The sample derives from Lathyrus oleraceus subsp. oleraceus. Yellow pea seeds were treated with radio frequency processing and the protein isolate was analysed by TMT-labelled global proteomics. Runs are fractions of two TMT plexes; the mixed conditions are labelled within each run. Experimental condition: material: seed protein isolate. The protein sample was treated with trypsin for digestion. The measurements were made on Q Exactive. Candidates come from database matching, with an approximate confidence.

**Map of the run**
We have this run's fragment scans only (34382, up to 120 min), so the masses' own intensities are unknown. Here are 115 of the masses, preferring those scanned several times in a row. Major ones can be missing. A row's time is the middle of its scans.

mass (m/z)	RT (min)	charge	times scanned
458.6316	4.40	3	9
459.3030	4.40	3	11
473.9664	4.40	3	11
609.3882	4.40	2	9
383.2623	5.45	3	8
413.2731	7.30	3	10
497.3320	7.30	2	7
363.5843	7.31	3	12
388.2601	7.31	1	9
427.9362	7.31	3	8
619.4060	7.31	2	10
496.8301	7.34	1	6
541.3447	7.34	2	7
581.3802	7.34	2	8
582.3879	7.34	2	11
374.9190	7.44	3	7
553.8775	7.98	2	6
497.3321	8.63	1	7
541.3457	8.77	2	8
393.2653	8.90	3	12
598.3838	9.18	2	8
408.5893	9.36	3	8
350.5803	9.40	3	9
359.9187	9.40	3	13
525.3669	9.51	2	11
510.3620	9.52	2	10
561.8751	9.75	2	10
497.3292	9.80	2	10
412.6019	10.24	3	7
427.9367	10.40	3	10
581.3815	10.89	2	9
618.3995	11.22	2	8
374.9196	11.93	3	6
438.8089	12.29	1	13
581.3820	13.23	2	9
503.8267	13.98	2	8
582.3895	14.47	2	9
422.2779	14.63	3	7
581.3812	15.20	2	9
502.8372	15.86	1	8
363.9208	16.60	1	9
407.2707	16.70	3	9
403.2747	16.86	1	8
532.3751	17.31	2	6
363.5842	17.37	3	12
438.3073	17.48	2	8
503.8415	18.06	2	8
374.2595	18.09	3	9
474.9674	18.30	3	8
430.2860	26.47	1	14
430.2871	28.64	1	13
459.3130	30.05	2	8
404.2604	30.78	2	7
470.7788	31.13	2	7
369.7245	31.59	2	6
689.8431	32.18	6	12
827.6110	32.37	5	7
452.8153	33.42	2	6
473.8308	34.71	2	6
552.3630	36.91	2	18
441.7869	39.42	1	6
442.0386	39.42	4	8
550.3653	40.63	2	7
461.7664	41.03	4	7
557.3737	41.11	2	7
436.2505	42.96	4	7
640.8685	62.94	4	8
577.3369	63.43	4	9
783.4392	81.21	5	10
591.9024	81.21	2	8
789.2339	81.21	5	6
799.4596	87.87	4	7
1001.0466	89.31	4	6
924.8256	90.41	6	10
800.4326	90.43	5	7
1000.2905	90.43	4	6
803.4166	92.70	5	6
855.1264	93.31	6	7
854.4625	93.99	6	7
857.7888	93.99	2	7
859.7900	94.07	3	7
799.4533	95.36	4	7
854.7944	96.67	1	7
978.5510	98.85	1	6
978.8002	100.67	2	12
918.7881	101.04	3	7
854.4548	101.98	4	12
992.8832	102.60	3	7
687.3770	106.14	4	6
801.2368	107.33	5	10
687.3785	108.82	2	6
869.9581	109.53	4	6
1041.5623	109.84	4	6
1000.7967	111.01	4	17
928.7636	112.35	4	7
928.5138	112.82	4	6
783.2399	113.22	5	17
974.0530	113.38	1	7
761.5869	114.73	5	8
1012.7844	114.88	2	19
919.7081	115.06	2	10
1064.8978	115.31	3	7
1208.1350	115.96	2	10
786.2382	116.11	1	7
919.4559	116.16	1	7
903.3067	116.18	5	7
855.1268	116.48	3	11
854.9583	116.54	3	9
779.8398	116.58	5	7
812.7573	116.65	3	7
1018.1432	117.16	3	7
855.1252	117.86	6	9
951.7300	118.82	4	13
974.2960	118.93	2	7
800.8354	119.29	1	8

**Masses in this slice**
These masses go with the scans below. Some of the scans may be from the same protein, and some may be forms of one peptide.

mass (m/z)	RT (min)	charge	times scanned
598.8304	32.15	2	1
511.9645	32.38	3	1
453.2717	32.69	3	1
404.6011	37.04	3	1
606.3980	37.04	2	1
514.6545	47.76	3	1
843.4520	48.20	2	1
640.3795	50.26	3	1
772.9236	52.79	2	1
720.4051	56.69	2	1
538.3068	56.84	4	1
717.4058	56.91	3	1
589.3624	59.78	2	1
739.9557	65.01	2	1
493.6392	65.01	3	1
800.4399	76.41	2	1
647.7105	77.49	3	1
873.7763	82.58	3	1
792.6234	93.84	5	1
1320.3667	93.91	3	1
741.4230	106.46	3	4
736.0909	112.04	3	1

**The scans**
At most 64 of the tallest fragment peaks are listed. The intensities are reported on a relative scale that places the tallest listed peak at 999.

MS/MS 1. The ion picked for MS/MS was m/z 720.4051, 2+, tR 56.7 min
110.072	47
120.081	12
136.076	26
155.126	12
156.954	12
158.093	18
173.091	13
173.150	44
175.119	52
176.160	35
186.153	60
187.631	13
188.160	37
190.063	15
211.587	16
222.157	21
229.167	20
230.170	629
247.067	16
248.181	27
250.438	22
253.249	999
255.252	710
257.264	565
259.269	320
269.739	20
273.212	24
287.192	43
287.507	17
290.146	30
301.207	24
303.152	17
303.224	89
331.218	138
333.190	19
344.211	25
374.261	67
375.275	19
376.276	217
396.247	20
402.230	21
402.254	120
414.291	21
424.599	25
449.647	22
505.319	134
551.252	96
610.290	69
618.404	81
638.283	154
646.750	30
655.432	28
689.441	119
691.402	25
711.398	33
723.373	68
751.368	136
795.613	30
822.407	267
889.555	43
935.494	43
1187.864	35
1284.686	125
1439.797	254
Best match: [+229.1629]-TAC[+45.9877]SLAIEK[+229.1629]
Estimated probability: 90%
Source protein: T-complex protein 1 subunit eta (KIW84_020727, A0A9D4YAC2)
Assignments:
376.28  y1
505.32  y2
618.40  y3
689.44  y4
889.56  y6
331.22  b1
402.25  b2
551.25  b3
638.28  b4
751.37  b5
822.41  b6
935.49  b7
303.22  a1
374.26  a2
610.29  a4
723.37  a5
711.40  prec-H2O++
1439.80  prec
230.17  cleaved tag

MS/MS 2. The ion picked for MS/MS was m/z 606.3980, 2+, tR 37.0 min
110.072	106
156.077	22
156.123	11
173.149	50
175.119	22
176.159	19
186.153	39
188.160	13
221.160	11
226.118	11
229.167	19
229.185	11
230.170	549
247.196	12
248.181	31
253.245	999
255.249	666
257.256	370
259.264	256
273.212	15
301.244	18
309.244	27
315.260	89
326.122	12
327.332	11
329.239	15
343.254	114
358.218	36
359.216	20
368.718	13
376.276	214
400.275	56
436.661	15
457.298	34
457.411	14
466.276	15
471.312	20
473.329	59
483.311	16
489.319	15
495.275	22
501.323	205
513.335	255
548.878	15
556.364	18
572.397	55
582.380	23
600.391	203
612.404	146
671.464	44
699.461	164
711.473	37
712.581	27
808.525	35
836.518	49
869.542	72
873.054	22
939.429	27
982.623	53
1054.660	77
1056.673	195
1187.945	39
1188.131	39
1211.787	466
Best match: (tmt)-LGTVVHK(tmt)
Estimated probability: 99%
Source protein: a variant or close relative of 60S ribosomal protein L7a (KIW84_035435, A0A9D4Y1A7)
Assignments:
376.28  y1
513.34  y2
612.40  y3
711.47  y4
869.54  y6
343.25  b1
400.28  b2
501.32  b3
600.39  b4
699.46  b5
836.52  b6
483.31  b3-H2O
582.38  b4-H2O
315.26  a1
473.33  a3
572.40  a4
671.46  a5
808.53  a6
1211.79  prec
110.07  Imm-H
230.17  cleaved tag

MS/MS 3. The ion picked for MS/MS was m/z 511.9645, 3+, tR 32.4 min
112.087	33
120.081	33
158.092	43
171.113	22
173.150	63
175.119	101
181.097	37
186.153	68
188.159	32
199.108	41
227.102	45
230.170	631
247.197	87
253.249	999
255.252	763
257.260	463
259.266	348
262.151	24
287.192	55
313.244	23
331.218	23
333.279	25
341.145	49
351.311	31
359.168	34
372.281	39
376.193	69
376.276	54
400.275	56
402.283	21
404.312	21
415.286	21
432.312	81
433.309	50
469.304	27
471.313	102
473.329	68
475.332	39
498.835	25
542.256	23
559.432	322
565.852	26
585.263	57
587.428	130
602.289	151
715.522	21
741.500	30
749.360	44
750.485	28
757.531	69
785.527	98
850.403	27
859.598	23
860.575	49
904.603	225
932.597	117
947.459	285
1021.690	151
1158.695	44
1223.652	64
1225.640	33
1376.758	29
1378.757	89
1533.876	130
Best match: (tmt)-K(tmt)PTFPENSR
Estimated probability: 99%
Source protein: Eukaryotic translation initiation factor 3 subunit C (KIW84_015904, A0A9D5BS69)
Assignments:
175.12  y1
262.15  y2
376.19  y3
602.29  y5
749.36  y6
850.40  y7
947.46  y8
587.43  b1
785.53  b3
932.60  b4
1158.70  b6
158.09  y1-NH3
359.17  y3-NH3
585.26  y5-NH3
559.43  a1
757.53  a3
904.60  a4
1533.88  prec
341.15  int(PEN)
112.09  Imm-R-NH3
120.08  Imm-F
230.17  cleaved tag

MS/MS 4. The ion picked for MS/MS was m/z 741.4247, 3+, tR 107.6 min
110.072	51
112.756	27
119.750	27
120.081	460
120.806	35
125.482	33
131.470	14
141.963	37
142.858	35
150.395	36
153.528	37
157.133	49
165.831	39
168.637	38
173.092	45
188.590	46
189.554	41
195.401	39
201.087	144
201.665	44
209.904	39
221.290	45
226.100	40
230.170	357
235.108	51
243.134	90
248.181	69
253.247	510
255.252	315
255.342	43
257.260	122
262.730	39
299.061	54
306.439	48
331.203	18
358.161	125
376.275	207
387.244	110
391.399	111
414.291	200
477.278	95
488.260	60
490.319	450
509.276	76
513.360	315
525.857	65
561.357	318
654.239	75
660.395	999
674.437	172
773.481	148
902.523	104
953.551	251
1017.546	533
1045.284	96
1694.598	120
Best match: (tmt)-ALVM(ox)LEDFLAEALANK(tmt)
Estimated probability: 99%
Source protein: Eukaryotic translation initiation factor 3 subunit C (KIW84_015904, A0A9D5BS69)
Assignments:
376.28  y1
490.32  y2
561.36  y3
674.44  y4
414.29  b2
513.36  b3
660.40  b4
773.48  b5
902.52  b6
1017.55  b7
953.55  b7-CH4SO
173.09  int(AE-CO)
201.09  int(AE)
243.13  int(LE)
358.16  int(LED)
120.08  Imm-F
230.17  cleaved tag

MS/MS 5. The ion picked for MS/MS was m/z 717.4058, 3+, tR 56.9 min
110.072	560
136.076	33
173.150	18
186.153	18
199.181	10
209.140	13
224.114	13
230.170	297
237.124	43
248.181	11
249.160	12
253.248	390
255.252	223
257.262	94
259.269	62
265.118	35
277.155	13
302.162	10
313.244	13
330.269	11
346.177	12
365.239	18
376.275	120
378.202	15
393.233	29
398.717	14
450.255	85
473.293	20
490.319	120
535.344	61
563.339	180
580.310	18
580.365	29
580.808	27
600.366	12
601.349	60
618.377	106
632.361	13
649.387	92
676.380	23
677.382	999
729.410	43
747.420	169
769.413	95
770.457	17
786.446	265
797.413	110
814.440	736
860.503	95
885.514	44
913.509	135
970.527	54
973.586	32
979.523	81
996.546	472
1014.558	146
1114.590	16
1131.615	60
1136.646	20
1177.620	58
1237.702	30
Best match: (tmt)-YGLNHVTYLIEQNK(tmt)
Estimated probability: 99%
Source protein: 60S ribosomal protein L7a (KIW84_035435, A0A9D4Y1A7)
Assignments:
376.28  y1
490.32  y2
618.38  y3
747.42  y4
860.50  y5
973.59  y6
1136.65  y7
1237.70  y8
393.23  b1
450.26  b2
563.34  b3
677.38  b4
814.44  b5
913.51  b6
1014.56  b7
1177.62  b8
473.29  y2-NH3
600.37  y3-H2O
601.35  y3-NH3
729.41  y4-H2O
797.41  b5-NH3
398.72  b5-H2O++
996.55  b7-H2O
580.31  b8-H2O++
365.24  a1
535.34  a3
649.39  a4
786.45  a5
885.51  a6
237.12  int(TY-CO)
249.16  int(YL-CO)
265.12  int(TY)
277.16  int(YL)
378.20  int(TYL)
110.07  Imm-H
136.08  Imm-Y
230.17  cleaved tag

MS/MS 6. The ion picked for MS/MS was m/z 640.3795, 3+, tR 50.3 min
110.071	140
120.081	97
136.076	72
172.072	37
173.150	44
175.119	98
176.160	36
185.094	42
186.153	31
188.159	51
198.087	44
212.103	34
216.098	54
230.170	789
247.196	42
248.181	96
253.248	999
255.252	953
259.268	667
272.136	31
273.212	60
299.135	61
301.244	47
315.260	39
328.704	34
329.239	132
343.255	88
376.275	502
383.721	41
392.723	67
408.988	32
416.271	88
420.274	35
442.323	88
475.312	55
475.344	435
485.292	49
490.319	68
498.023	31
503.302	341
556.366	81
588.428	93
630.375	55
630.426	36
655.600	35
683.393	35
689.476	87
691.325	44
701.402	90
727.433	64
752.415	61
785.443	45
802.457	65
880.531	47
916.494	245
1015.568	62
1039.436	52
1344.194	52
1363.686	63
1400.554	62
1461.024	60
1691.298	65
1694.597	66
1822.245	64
Best match: (tmt)-VSSPTTNVSQTLVK(tmt)
Estimated probability: 99%
Source protein: RNA helicase (P68, Q9LKL6)
Assignments:
376.28  y1
475.34  y2
588.43  y3
689.48  y4
329.24  b1
416.27  b2
503.30  b3
701.40  b5
802.46  b6
916.49  b7
1015.57  b8
485.29  b3-H2O
683.39  b5-H2O
301.24  a1
475.31  a3
230.17  cleaved tag

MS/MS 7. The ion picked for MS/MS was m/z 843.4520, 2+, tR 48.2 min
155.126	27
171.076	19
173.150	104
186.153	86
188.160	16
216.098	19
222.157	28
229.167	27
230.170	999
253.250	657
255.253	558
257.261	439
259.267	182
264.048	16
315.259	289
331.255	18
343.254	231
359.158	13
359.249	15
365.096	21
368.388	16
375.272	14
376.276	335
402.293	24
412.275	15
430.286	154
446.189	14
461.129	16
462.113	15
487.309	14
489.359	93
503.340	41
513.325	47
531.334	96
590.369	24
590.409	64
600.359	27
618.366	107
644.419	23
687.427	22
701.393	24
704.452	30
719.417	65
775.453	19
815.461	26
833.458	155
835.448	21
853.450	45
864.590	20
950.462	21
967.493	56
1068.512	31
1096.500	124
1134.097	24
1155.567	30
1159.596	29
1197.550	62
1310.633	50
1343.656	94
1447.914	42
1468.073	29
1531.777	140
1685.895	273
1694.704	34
Best match: [+229.1629]-ISTSTNC[+45.9877]NTIK[+229.1629]
Estimated probability: 90%
Source protein: Non-specific lipid-transfer protein 2 (A0A158V755)
Assignments:
376.28  y1
489.36  y2
590.41  y3
704.45  y4
853.45  y5
967.49  y6
1155.57  y8
1343.66  y10
343.25  b1
430.29  b2
531.33  b3
618.37  b4
719.42  b5
833.46  b6
1096.50  b8
1197.55  b9
1310.63  b10
359.25  y1-NH3
687.43  y4-NH3
835.45  y5-H2O
950.46  y6-NH3
412.28  b2-H2O
513.33  b3-H2O
600.36  b4-H2O
315.26  a1
402.29  a2
503.34  a3
590.37  a4
1685.90  prec
365.10  int(TNC[+45.9877])
230.17  cleaved tag

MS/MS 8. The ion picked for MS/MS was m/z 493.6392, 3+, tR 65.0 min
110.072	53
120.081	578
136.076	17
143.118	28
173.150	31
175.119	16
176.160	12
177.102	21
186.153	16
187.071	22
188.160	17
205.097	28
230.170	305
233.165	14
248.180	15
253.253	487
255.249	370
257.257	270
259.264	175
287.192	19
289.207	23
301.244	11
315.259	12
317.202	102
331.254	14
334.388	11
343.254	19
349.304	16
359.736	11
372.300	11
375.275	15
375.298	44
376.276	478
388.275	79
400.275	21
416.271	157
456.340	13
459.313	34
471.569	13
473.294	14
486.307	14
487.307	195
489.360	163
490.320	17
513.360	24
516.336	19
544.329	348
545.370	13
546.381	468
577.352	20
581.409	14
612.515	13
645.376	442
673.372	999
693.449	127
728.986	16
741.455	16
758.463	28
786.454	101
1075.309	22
Best match: (tmt)-SVAGEIFGLK(tmt)
Estimated probability: 99%
Source protein: GS catalytic domain-containing protein (KIW84_062061, A0A9D4W6A2)
Assignments:
376.28  y1
489.36  y2
546.38  y3
693.45  y4
317.20  b1
416.27  b2
487.31  b3
544.33  b4
673.37  b5
786.45  b6
289.21  a1
388.28  a2
459.31  a3
516.34  a4
645.38  a5
758.46  a6
177.10  int(FG-CO)
187.07  int(GE)
205.10  int(FG)
120.08  Imm-F
230.17  cleaved tag

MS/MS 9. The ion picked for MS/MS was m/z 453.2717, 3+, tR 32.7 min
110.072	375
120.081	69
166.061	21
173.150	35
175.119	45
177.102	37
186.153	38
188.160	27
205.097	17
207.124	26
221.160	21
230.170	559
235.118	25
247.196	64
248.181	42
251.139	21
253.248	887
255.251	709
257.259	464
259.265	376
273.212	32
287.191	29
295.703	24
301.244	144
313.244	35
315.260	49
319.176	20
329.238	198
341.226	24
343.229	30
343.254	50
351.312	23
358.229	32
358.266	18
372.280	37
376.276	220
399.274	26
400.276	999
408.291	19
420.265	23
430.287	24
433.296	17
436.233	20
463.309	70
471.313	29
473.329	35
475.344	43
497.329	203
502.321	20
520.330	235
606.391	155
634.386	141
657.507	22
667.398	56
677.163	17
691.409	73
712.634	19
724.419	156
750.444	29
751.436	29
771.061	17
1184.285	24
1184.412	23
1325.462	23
Best match: (tmt)-VAPHGFGSK(tmt)
Estimated probability: 99%
Source protein: Phosphoacetylglucosamine mutase (KIW84_025104, A0A9D4YKY9)
Assignments:
376.28  y1
463.31  y2
520.33  y3
667.40  y4
724.42  y5
329.24  b1
400.28  b2
497.33  b3
634.39  b4
691.41  b5
358.27  y1-H2O
502.32  y3-H2O
301.24  a1
372.28  a2
606.39  a4
177.10  int(GF-CO)
205.10  int(GF)
207.12  int(PH-CO)
235.12  int(PH)
110.07  Imm-H
120.08  Imm-F
230.17  cleaved tag

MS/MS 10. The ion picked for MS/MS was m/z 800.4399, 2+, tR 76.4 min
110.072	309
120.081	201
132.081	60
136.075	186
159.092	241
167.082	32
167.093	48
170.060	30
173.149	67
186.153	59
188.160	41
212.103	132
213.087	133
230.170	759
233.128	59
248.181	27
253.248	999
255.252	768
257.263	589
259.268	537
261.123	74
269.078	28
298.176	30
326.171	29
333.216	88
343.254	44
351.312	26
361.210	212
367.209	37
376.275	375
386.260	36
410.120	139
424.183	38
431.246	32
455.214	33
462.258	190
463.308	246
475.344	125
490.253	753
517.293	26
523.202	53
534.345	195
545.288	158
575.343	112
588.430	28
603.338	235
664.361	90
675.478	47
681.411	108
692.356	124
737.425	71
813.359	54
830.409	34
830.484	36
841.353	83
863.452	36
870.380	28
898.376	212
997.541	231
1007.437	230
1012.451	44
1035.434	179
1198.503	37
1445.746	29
Best match: [+229.1629]-MEIPYC[+45.9877]IVK[+229.1629]
Estimated probability: 90%
Source protein: 60S ribosomal protein L7a (KIW84_035435, A0A9D4Y1A7)
Assignments:
376.28  y1
475.34  y2
588.43  y3
737.43  y4
997.54  y6
361.21  b1
490.25  b2
603.34  b3
863.45  b5
1012.45  b6
333.22  a1
462.26  a2
575.34  a3
410.12  int(PYC[+45.9877])
523.20  int(IPYC[+45.9877])
136.08  Imm-Y
230.17  cleaved tag

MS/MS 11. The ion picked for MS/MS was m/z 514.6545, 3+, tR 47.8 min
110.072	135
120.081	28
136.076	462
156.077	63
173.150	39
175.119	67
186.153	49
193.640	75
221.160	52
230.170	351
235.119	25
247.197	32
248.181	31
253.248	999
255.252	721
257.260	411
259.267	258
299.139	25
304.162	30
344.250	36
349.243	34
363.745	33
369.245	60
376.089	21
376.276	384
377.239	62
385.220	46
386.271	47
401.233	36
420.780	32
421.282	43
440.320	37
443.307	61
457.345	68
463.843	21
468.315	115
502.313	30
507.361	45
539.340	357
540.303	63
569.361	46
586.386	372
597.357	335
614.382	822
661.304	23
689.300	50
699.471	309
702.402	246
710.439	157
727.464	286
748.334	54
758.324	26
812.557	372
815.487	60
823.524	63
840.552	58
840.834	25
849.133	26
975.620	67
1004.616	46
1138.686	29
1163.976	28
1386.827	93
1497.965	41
Best match: (tmt)-RVELIYYK(tmt)
Estimated probability: 99%
Source protein: Eukaryotic translation initiation factor 3 subunit C (KIW84_015904, A0A9D5BS69)
Assignments:
376.28  y1
539.34  y2
702.40  y3
815.49  y4
386.27  b1
193.64  b1++
614.38  b3
727.46  b4
840.55  b5
420.78  b5++
502.31  b6++
468.32  b2-NH3
597.36  b3-NH3
710.44  b4-NH3
823.52  b5-NH3
457.35  a2
586.39  a3
699.47  a4
812.56  a5
136.08  Imm-Y
230.17  cleaved tag

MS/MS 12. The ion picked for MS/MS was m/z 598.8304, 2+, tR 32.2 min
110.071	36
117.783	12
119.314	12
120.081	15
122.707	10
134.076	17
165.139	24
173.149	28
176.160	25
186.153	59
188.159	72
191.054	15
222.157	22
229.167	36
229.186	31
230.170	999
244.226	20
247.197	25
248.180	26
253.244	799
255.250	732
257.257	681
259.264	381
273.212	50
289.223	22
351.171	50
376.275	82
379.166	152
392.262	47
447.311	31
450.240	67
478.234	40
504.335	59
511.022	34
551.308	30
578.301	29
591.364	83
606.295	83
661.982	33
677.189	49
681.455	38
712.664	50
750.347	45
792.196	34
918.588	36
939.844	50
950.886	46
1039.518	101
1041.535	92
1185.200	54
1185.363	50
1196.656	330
Best match: [+229.1629]-C[+45.9877]VQSGAK[+229.1629]
Estimated probability: 90%
Source protein: T-complex protein 1 subunit eta (KIW84_020727, A0A9D4YAC2)
Assignments:
376.28  y1
447.31  y2
504.34  y3
591.36  y4
379.17  b1
478.23  b2
606.30  b3
750.35  b5
351.17  a1
450.24  a2
578.30  a3
1196.66  prec
230.17  cleaved tag

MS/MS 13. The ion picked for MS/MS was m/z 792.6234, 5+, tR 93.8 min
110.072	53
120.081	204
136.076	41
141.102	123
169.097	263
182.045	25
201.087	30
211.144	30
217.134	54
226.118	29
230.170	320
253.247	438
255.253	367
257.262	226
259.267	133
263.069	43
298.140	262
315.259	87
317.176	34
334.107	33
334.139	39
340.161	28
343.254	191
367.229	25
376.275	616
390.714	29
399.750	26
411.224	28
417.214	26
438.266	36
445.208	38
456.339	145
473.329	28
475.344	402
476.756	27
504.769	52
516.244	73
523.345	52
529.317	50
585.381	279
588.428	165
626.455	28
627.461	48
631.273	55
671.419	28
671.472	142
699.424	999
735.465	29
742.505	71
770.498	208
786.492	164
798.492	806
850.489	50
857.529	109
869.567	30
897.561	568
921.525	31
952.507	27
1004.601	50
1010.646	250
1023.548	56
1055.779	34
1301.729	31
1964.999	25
Best match: (tmt)-HALASGEGAPFGVDIATGGIADSFANFVWEPAVVK(tmt)
Estimated probability: 60%
Source protein: T-complex protein 1 subunit eta (KIW84_020727, A0A9D4YAC2), if the peptide is right
Assignments:
376.28  y1
475.34  y2
742.51  y5
529.32  y7++
367.23  b1
438.27  b2
952.51  b8
476.76  b8++
1023.55  b9
110.07  Imm-H
120.08  Imm-F
230.17  cleaved tag
Likely also present: (tmt)-ILENVVLPAEFADM(ox)LVK(tmt) (3+, m/z 792.46): b2 456.34, b3 585.38, y3 588.43, b4 699.42, y4 735.47, b5 798.49, y5 850.49, b6 897.56, y6 921.53, b7 1010.65

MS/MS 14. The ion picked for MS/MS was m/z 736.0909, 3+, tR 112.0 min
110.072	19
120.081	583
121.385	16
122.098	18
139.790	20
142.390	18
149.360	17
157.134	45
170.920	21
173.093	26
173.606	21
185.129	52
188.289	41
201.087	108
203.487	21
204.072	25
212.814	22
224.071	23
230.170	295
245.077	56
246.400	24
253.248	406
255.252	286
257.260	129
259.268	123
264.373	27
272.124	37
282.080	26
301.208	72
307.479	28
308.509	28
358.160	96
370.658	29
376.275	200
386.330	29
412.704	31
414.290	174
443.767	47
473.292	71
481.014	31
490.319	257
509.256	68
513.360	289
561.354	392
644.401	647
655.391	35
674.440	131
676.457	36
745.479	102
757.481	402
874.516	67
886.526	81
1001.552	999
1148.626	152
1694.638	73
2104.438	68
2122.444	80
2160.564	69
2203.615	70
Against scan 4, the neutral mass is about 16.00 Da lighter. The peaks in common include scan 4's b2, b3, y1, y2, y3 and y4. Shifted by that mass: that scan's b4 to 644.40, b5 to 757.48, b6 to 886.53, b7 to 1001.55.
Best match: (tmt)-ALVMLEDFLAEALANK(tmt)
Estimated probability: 99%
Source protein: Eukaryotic translation initiation factor 3 subunit C (KIW84_015904, A0A9D5BS69)
Assignments:
376.28  y1
490.32  y2
561.35  y3
674.44  y4
745.48  y5
874.52  y6
301.21  b1
414.29  b2
513.36  b3
644.40  b4
757.48  b5
886.53  b6
1001.55  b7
1148.63  b8
473.29  y2-NH3
157.13  int(LA-CO)
173.09  int(AE-CO)
185.13  int(LA)
201.09  int(AE)
245.08  int(ED)
272.12  int(AEA)
358.16  int(LED)
120.08  Imm-F
230.17  cleaved tag

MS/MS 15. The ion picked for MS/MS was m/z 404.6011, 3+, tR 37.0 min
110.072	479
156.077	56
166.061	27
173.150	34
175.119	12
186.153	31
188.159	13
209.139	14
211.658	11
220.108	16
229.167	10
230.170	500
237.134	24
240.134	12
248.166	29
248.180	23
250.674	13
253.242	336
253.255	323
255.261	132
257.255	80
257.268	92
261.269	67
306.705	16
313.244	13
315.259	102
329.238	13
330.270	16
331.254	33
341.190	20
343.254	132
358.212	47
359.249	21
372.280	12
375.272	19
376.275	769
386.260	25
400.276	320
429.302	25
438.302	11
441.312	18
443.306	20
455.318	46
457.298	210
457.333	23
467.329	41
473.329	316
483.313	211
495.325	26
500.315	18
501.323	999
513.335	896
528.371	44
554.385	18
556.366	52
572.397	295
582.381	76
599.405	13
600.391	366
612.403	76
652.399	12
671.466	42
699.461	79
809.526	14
The same neutral mass as scan 2, in a different charge state and at about the same time. Shared peaks include scan 2's b1, b2, b3, b4, b5, y1, y2 and y3.
Best match: (tmt)-LGTVVHK(tmt)
Estimated probability: 99%
Source protein: a variant or close relative of 60S ribosomal protein L7a (KIW84_035435, A0A9D4Y1A7)
Assignments:
376.28  y1
513.34  y2
612.40  y3
306.71  y3++
343.25  b1
400.28  b2
501.32  b3
600.39  b4
699.46  b5
359.25  y1-NH3
495.33  y2-H2O
483.31  b3-H2O
582.38  b4-H2O
315.26  a1
372.28  a2
473.33  a3
572.40  a4
671.47  a5
209.14  int(VH-CO)
237.13  int(VH)
110.07  Imm-H
230.17  cleaved tag

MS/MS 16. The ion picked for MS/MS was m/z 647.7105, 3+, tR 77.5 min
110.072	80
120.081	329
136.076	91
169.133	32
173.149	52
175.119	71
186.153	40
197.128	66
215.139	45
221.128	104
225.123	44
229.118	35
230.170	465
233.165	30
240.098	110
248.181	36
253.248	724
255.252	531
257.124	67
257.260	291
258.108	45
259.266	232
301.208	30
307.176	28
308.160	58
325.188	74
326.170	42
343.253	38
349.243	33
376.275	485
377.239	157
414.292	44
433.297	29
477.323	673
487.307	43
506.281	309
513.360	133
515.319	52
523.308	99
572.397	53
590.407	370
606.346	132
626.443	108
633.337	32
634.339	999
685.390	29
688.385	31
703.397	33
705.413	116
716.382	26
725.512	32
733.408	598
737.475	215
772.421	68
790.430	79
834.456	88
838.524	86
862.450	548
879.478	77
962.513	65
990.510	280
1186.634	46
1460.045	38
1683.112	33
Best match: (tmt)-FEQVEQLTFLTK(tmt)
Estimated probability: 99%
Source protein: Eukaryotic translation initiation factor 3 subunit C (KIW84_015904, A0A9D5BS69)
Assignments:
376.28  y1
477.32  y2
590.41  y3
737.48  y4
838.52  y5
377.24  b1
506.28  b2
634.34  b3
733.41  b4
862.45  b5
990.51  b6
572.40  y3-H2O
716.38  b4-NH3
1186.63  b8-H2O
349.24  a1
606.35  a3
705.41  a4
834.46  a5
962.51  a6
197.13  int(LT-H2O)
215.14  int(LT)
229.12  int(VE)
240.10  int(EQ-H2O)
258.11  int(EQ)
120.08  Imm-F
230.17  cleaved tag

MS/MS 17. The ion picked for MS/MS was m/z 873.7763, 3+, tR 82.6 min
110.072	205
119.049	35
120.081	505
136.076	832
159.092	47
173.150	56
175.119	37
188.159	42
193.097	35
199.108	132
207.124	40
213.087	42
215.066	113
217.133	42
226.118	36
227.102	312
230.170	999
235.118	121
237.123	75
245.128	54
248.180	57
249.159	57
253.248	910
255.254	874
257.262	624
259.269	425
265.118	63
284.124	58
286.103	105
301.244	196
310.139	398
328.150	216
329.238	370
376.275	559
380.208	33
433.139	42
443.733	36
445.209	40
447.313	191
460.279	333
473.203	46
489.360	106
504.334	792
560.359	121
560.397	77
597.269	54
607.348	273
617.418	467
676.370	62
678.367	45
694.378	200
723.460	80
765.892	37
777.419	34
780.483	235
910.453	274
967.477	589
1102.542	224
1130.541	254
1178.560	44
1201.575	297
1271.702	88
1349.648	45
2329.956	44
Best match: (tmt)-VMFSTDGYAFPETYYLGAK(tmt) isolated at M+1
Estimated probability: 99%
Source protein: GS catalytic domain-containing protein (KIW84_062061, A0A9D4W6A2)
Assignments:
376.28  y1
447.31  y2
504.33  y3
617.42  y4
780.48  y5
329.24  b1
460.28  b2
607.35  b3
694.38  b4
910.45  b6
967.48  b7
1130.54  b8
1201.58  b9
676.37  b4-H2O
777.42  b5-H2O
301.24  a1
1102.54  a8
199.11  int(PE-CO)
217.13  int(FP-CO)
227.10  int(PE)
237.12  int(TY-CO)
245.13  int(FP)
265.12  int(TY)
310.14  int(PET-H2O)
328.15  int(PET)
445.21  int(AFPE)
120.08  Imm-F
136.08  Imm-Y
230.17  cleaved tag

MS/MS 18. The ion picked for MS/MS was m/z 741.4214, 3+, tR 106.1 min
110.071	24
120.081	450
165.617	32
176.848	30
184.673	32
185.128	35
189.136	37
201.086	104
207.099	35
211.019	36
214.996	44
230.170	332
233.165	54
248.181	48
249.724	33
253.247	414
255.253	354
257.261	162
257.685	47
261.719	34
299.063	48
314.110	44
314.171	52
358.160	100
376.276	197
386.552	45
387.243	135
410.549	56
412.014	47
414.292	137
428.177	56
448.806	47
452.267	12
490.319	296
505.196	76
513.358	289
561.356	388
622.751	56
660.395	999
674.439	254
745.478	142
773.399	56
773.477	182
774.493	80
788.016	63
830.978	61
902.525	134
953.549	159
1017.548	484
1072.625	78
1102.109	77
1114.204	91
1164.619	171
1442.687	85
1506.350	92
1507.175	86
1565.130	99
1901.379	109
Same precursor as scan 4. Shared peaks include that scan's b4, b5, b6, b7, y1, y2, y3 and y4.
Best match: (tmt)-ALVM(ox)LEDFLAEALANK(tmt)
Estimated probability: 99%
Source protein: Eukaryotic translation initiation factor 3 subunit C (KIW84_015904, A0A9D5BS69)
Assignments:
376.28  y1
490.32  y2
561.36  y3
674.44  y4
745.48  y5
414.29  b2
513.36  b3
660.40  b4
773.48  b5
902.53  b6
1017.55  b7
1164.62  b8
953.55  b7-CH4SO
185.13  int(LA)
201.09  int(AE)
314.17  int(LAE)
358.16  int(LED)
505.20  int(M(ox)LED)
120.08  Imm-F
230.17  cleaved tag

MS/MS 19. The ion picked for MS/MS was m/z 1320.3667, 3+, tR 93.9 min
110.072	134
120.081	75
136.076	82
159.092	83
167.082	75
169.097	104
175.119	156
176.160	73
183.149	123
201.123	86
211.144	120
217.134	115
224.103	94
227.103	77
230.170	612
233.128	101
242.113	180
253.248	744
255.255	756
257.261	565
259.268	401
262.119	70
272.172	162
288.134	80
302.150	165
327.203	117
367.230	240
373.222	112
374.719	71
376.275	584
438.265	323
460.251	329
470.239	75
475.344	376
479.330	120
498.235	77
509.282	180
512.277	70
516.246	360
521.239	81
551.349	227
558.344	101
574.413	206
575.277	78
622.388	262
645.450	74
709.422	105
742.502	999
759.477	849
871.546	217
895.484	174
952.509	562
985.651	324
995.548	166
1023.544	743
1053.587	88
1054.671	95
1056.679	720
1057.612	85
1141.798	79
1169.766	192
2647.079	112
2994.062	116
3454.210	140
Best match: (tmt)-HALASGEGAPFGVDIATGGIADSFANFVWEPAVVK(tmt)
Estimated probability: 90%
Source protein: T-complex protein 1 subunit eta (KIW84_020727, A0A9D4YAC2)
Assignments:
376.28  y1
475.34  y2
574.41  y3
645.45  y4
742.50  y5
871.55  y6
367.23  b1
438.27  b2
551.35  b3
622.39  b4
709.42  b5
895.48  b7
952.51  b8
1023.54  b9
512.28  b9++
374.72  b6-H2O++
995.55  a9
302.15  int(PFG)
516.25  int(PFGVD)
110.07  Imm-H
120.08  Imm-F
159.09  Imm-W
230.17  cleaved tag

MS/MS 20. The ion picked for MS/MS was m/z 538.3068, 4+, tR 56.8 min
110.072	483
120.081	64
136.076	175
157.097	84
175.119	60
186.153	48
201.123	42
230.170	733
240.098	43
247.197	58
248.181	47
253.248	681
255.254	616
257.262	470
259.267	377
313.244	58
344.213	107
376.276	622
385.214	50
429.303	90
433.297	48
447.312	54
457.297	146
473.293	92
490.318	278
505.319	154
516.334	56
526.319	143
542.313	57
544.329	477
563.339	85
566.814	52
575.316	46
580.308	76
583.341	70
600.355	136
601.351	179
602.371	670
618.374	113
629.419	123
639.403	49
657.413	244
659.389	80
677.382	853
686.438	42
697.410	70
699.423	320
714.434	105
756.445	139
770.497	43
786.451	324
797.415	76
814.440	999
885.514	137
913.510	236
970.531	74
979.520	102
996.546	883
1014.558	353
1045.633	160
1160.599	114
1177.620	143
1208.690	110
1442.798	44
The same neutral mass as scan 5, at another charge and at about the same time. The peaks in common include that scan's b4, b5, b6, b7, b8, y1, y2 and y3.
Best match: (tmt)-YGLNHVTYLIEQNK(tmt)
Estimated probability: 99%
Source protein: 60S ribosomal protein L7a (KIW84_035435, A0A9D4Y1A7)
Assignments:
376.28  y1
490.32  y2
618.37  y3
563.34  b3
677.38  b4
814.44  b5
913.51  b6
1014.56  b7
1177.62  b8
473.29  y2-NH3
601.35  y3-NH3
797.42  b5-NH3
996.55  b7-H2O
1160.60  b8-NH3
580.31  b8-H2O++
885.51  a6
201.12  int(VT)
110.07  Imm-H
136.08  Imm-Y
230.17  cleaved tag

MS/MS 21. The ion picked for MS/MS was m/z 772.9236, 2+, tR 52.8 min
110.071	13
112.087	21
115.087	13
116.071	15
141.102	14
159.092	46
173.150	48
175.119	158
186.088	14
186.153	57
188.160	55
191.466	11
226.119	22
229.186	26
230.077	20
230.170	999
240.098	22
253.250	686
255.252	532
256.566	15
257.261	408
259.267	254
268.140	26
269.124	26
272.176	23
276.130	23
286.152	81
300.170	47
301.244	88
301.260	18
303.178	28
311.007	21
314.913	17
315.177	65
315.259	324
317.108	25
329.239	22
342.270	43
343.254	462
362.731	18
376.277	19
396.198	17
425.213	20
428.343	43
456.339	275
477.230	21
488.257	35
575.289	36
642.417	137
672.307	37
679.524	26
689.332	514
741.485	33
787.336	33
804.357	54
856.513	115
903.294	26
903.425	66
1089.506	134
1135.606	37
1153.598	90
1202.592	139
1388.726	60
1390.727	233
Best match: (tmt)-IIWVDNSGQQR
Estimated probability: 99%
Source protein: GS catalytic domain-containing protein (KIW84_062061, A0A9D4W6A2)
Assignments:
175.12  y1
303.18  y2
488.26  y4
575.29  y5
689.33  y6
804.36  y7
903.43  y8
1089.51  y9
1202.59  y10
343.25  b1
456.34  b2
642.42  b3
741.49  b4
856.51  b5
286.15  y2-NH3
672.31  y6-NH3
787.34  y7-NH3
315.26  a1
428.34  a2
317.11  int(DNS)
112.09  Imm-R-NH3
159.09  Imm-W
230.17  cleaved tag

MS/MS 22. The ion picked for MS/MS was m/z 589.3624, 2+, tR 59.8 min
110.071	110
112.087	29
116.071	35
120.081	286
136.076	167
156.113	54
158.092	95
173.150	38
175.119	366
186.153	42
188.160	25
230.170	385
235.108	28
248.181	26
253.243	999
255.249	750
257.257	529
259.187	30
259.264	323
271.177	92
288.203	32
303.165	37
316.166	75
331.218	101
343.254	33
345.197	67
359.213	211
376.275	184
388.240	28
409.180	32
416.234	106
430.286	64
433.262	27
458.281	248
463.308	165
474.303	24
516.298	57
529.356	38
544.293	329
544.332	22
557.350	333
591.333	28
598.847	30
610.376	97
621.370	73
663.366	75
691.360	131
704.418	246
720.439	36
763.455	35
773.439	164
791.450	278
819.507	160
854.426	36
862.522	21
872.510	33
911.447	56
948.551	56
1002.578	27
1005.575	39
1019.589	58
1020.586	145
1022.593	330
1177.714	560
Best match: (tmt)-EVVFSVLR
Estimated probability: 99%
Source protein: GS catalytic domain-containing protein (KIW84_062061, A0A9D4W6A2)
Assignments:
175.12  y1
288.20  y2
474.30  y4
621.37  y5
720.44  y6
819.51  y7
359.21  b1
458.28  b2
557.35  b3
704.42  b4
791.45  b5
158.09  y1-NH3
271.18  y2-NH3
773.44  b5-H2O
872.51  b6-H2O
331.22  a1
430.29  a2
529.36  a3
763.46  a5
1177.71  prec
112.09  Imm-R-NH3
120.08  Imm-F
230.17  cleaved tag

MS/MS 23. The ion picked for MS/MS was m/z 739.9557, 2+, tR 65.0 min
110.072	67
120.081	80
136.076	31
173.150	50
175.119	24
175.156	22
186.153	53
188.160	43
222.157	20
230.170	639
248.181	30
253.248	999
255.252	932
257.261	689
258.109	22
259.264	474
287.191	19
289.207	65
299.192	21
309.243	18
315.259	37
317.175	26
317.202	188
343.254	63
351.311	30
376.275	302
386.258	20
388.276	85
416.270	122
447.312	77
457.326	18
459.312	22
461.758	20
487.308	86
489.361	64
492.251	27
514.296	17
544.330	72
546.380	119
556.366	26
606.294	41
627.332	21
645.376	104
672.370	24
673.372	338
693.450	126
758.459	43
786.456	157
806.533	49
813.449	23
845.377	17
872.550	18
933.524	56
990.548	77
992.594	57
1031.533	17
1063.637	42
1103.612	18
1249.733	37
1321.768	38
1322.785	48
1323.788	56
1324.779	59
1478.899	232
Same neutral mass as scan 8, in a different charge state and at about the same time. The peaks in common include that scan's b3, b4, b5, b6, y1, y2, y3 and y4.
Best match: (tmt)-SVAGEIFGLK(tmt)
Estimated probability: 99%
Source protein: GS catalytic domain-containing protein (KIW84_062061, A0A9D4W6A2)
Assignments:
376.28  y1
489.36  y2
546.38  y3
693.45  y4
806.53  y5
992.59  y7
1063.64  y8
317.20  b1
416.27  b2
487.31  b3
544.33  b4
673.37  b5
786.46  b6
933.52  b7
990.55  b8
289.21  a1
388.28  a2
459.31  a3
645.38  a5
758.46  a6
1478.90  prec
258.11  int(AGE)
120.08  Imm-F
230.17  cleaved tag

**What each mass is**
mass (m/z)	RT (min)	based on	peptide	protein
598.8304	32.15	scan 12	[+229.1629]-C[+45.9877]VQSGAK[+229.1629]	T-complex protein 1 subunit eta (A0A9D4YAC2)
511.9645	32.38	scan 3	(tmt)-K(tmt)PTFPENSR	Eukaryotic translation initiation factor 3 subunit C (A0A9D5BS69)
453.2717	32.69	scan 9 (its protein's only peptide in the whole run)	(tmt)-VAPHGFGSK(tmt)	Phosphoacetylglucosamine mutase (A0A9D4YKY9) (rests on one peptide)
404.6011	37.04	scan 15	(tmt)-LGTVVHK(tmt)	a variant or close relative of 60S ribosomal protein L7a (A0A9D4Y1A7)
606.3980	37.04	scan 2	(tmt)-LGTVVHK(tmt)	a variant or close relative of 60S ribosomal protein L7a (A0A9D4Y1A7)
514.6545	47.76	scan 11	(tmt)-RVELIYYK(tmt)	Eukaryotic translation initiation factor 3 subunit C (A0A9D5BS69)
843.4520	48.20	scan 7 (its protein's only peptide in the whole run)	[+229.1629]-ISTSTNC[+45.9877]NTIK[+229.1629]	Non-specific lipid-transfer protein 2 (A0A158V755) (rests on one peptide)
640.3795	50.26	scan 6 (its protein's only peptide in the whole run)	(tmt)-VSSPTTNVSQTLVK(tmt)	P68 (rests on one peptide)
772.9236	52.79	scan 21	(tmt)-IIWVDNSGQQR	GS catalytic domain-containing protein (A0A9D4W6A2)
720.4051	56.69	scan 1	[+229.1629]-TAC[+45.9877]SLAIEK[+229.1629]	T-complex protein 1 subunit eta (A0A9D4YAC2)
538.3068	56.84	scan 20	(tmt)-YGLNHVTYLIEQNK(tmt)	60S ribosomal protein L7a (A0A9D4Y1A7)
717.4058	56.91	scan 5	(tmt)-YGLNHVTYLIEQNK(tmt)	60S ribosomal protein L7a (A0A9D4Y1A7)
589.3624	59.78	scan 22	(tmt)-EVVFSVLR	GS catalytic domain-containing protein (A0A9D4W6A2)
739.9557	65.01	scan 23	(tmt)-SVAGEIFGLK(tmt)	GS catalytic domain-containing protein (A0A9D4W6A2)
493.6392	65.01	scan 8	(tmt)-SVAGEIFGLK(tmt)	GS catalytic domain-containing protein (A0A9D4W6A2)
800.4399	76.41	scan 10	[+229.1629]-MEIPYC[+45.9877]IVK[+229.1629]	60S ribosomal protein L7a (A0A9D4Y1A7)
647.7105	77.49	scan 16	(tmt)-FEQVEQLTFLTK(tmt)	Eukaryotic translation initiation factor 3 subunit C (A0A9D5BS69)
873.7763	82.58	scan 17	(tmt)-VMFSTDGYAFPETYYLGAK(tmt) isolated at M+1	GS catalytic domain-containing protein (A0A9D4W6A2)
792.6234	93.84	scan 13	(tmt)-HALASGEGAPFGVDIATGGIADSFANFVWEPAVVK(tmt) (uncertain)	T-complex protein 1 subunit eta (A0A9D4YAC2), if the peptide is right
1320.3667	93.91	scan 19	(tmt)-HALASGEGAPFGVDIATGGIADSFANFVWEPAVVK(tmt)	T-complex protein 1 subunit eta (A0A9D4YAC2)
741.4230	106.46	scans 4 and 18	(tmt)-ALVM(ox)LEDFLAEALANK(tmt)	Eukaryotic translation initiation factor 3 subunit C (A0A9D5BS69)
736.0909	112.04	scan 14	(tmt)-ALVMLEDFLAEALANK(tmt)	Eukaryotic translation initiation factor 3 subunit C (A0A9D5BS69)

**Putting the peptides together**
- Scans 1, 12 and 19: 3 peptides of T-complex protein 1 subunit eta (KIW84_020727, A0A9D4YAC2). These scans cover residues 130-138, 284-290 and 471-505 of its 561 residues. Scan 13 may belong here too.
- Scans 2, 5, 10, 15 and 20: 3 peptides of 60S ribosomal protein L7a (KIW84_035435, A0A9D4Y1A7) or of its close relatives.
- Scans 3, 4, 11, 14, 16 and 18: 4 peptides of Eukaryotic translation initiation factor 3 subunit C (KIW84_015904, A0A9D5BS69). These scans cover residues 121-136, 275-286, 432-439 and 486-494 of its 929 residues.
- Scans 8, 17, 21, 22 and 23: 4 peptides of GS catalytic domain-containing protein (KIW84_062061, A0A9D4W6A2). These scans cover residues 161-170, 320-338, 342-349 and 410-420 of its 836 residues.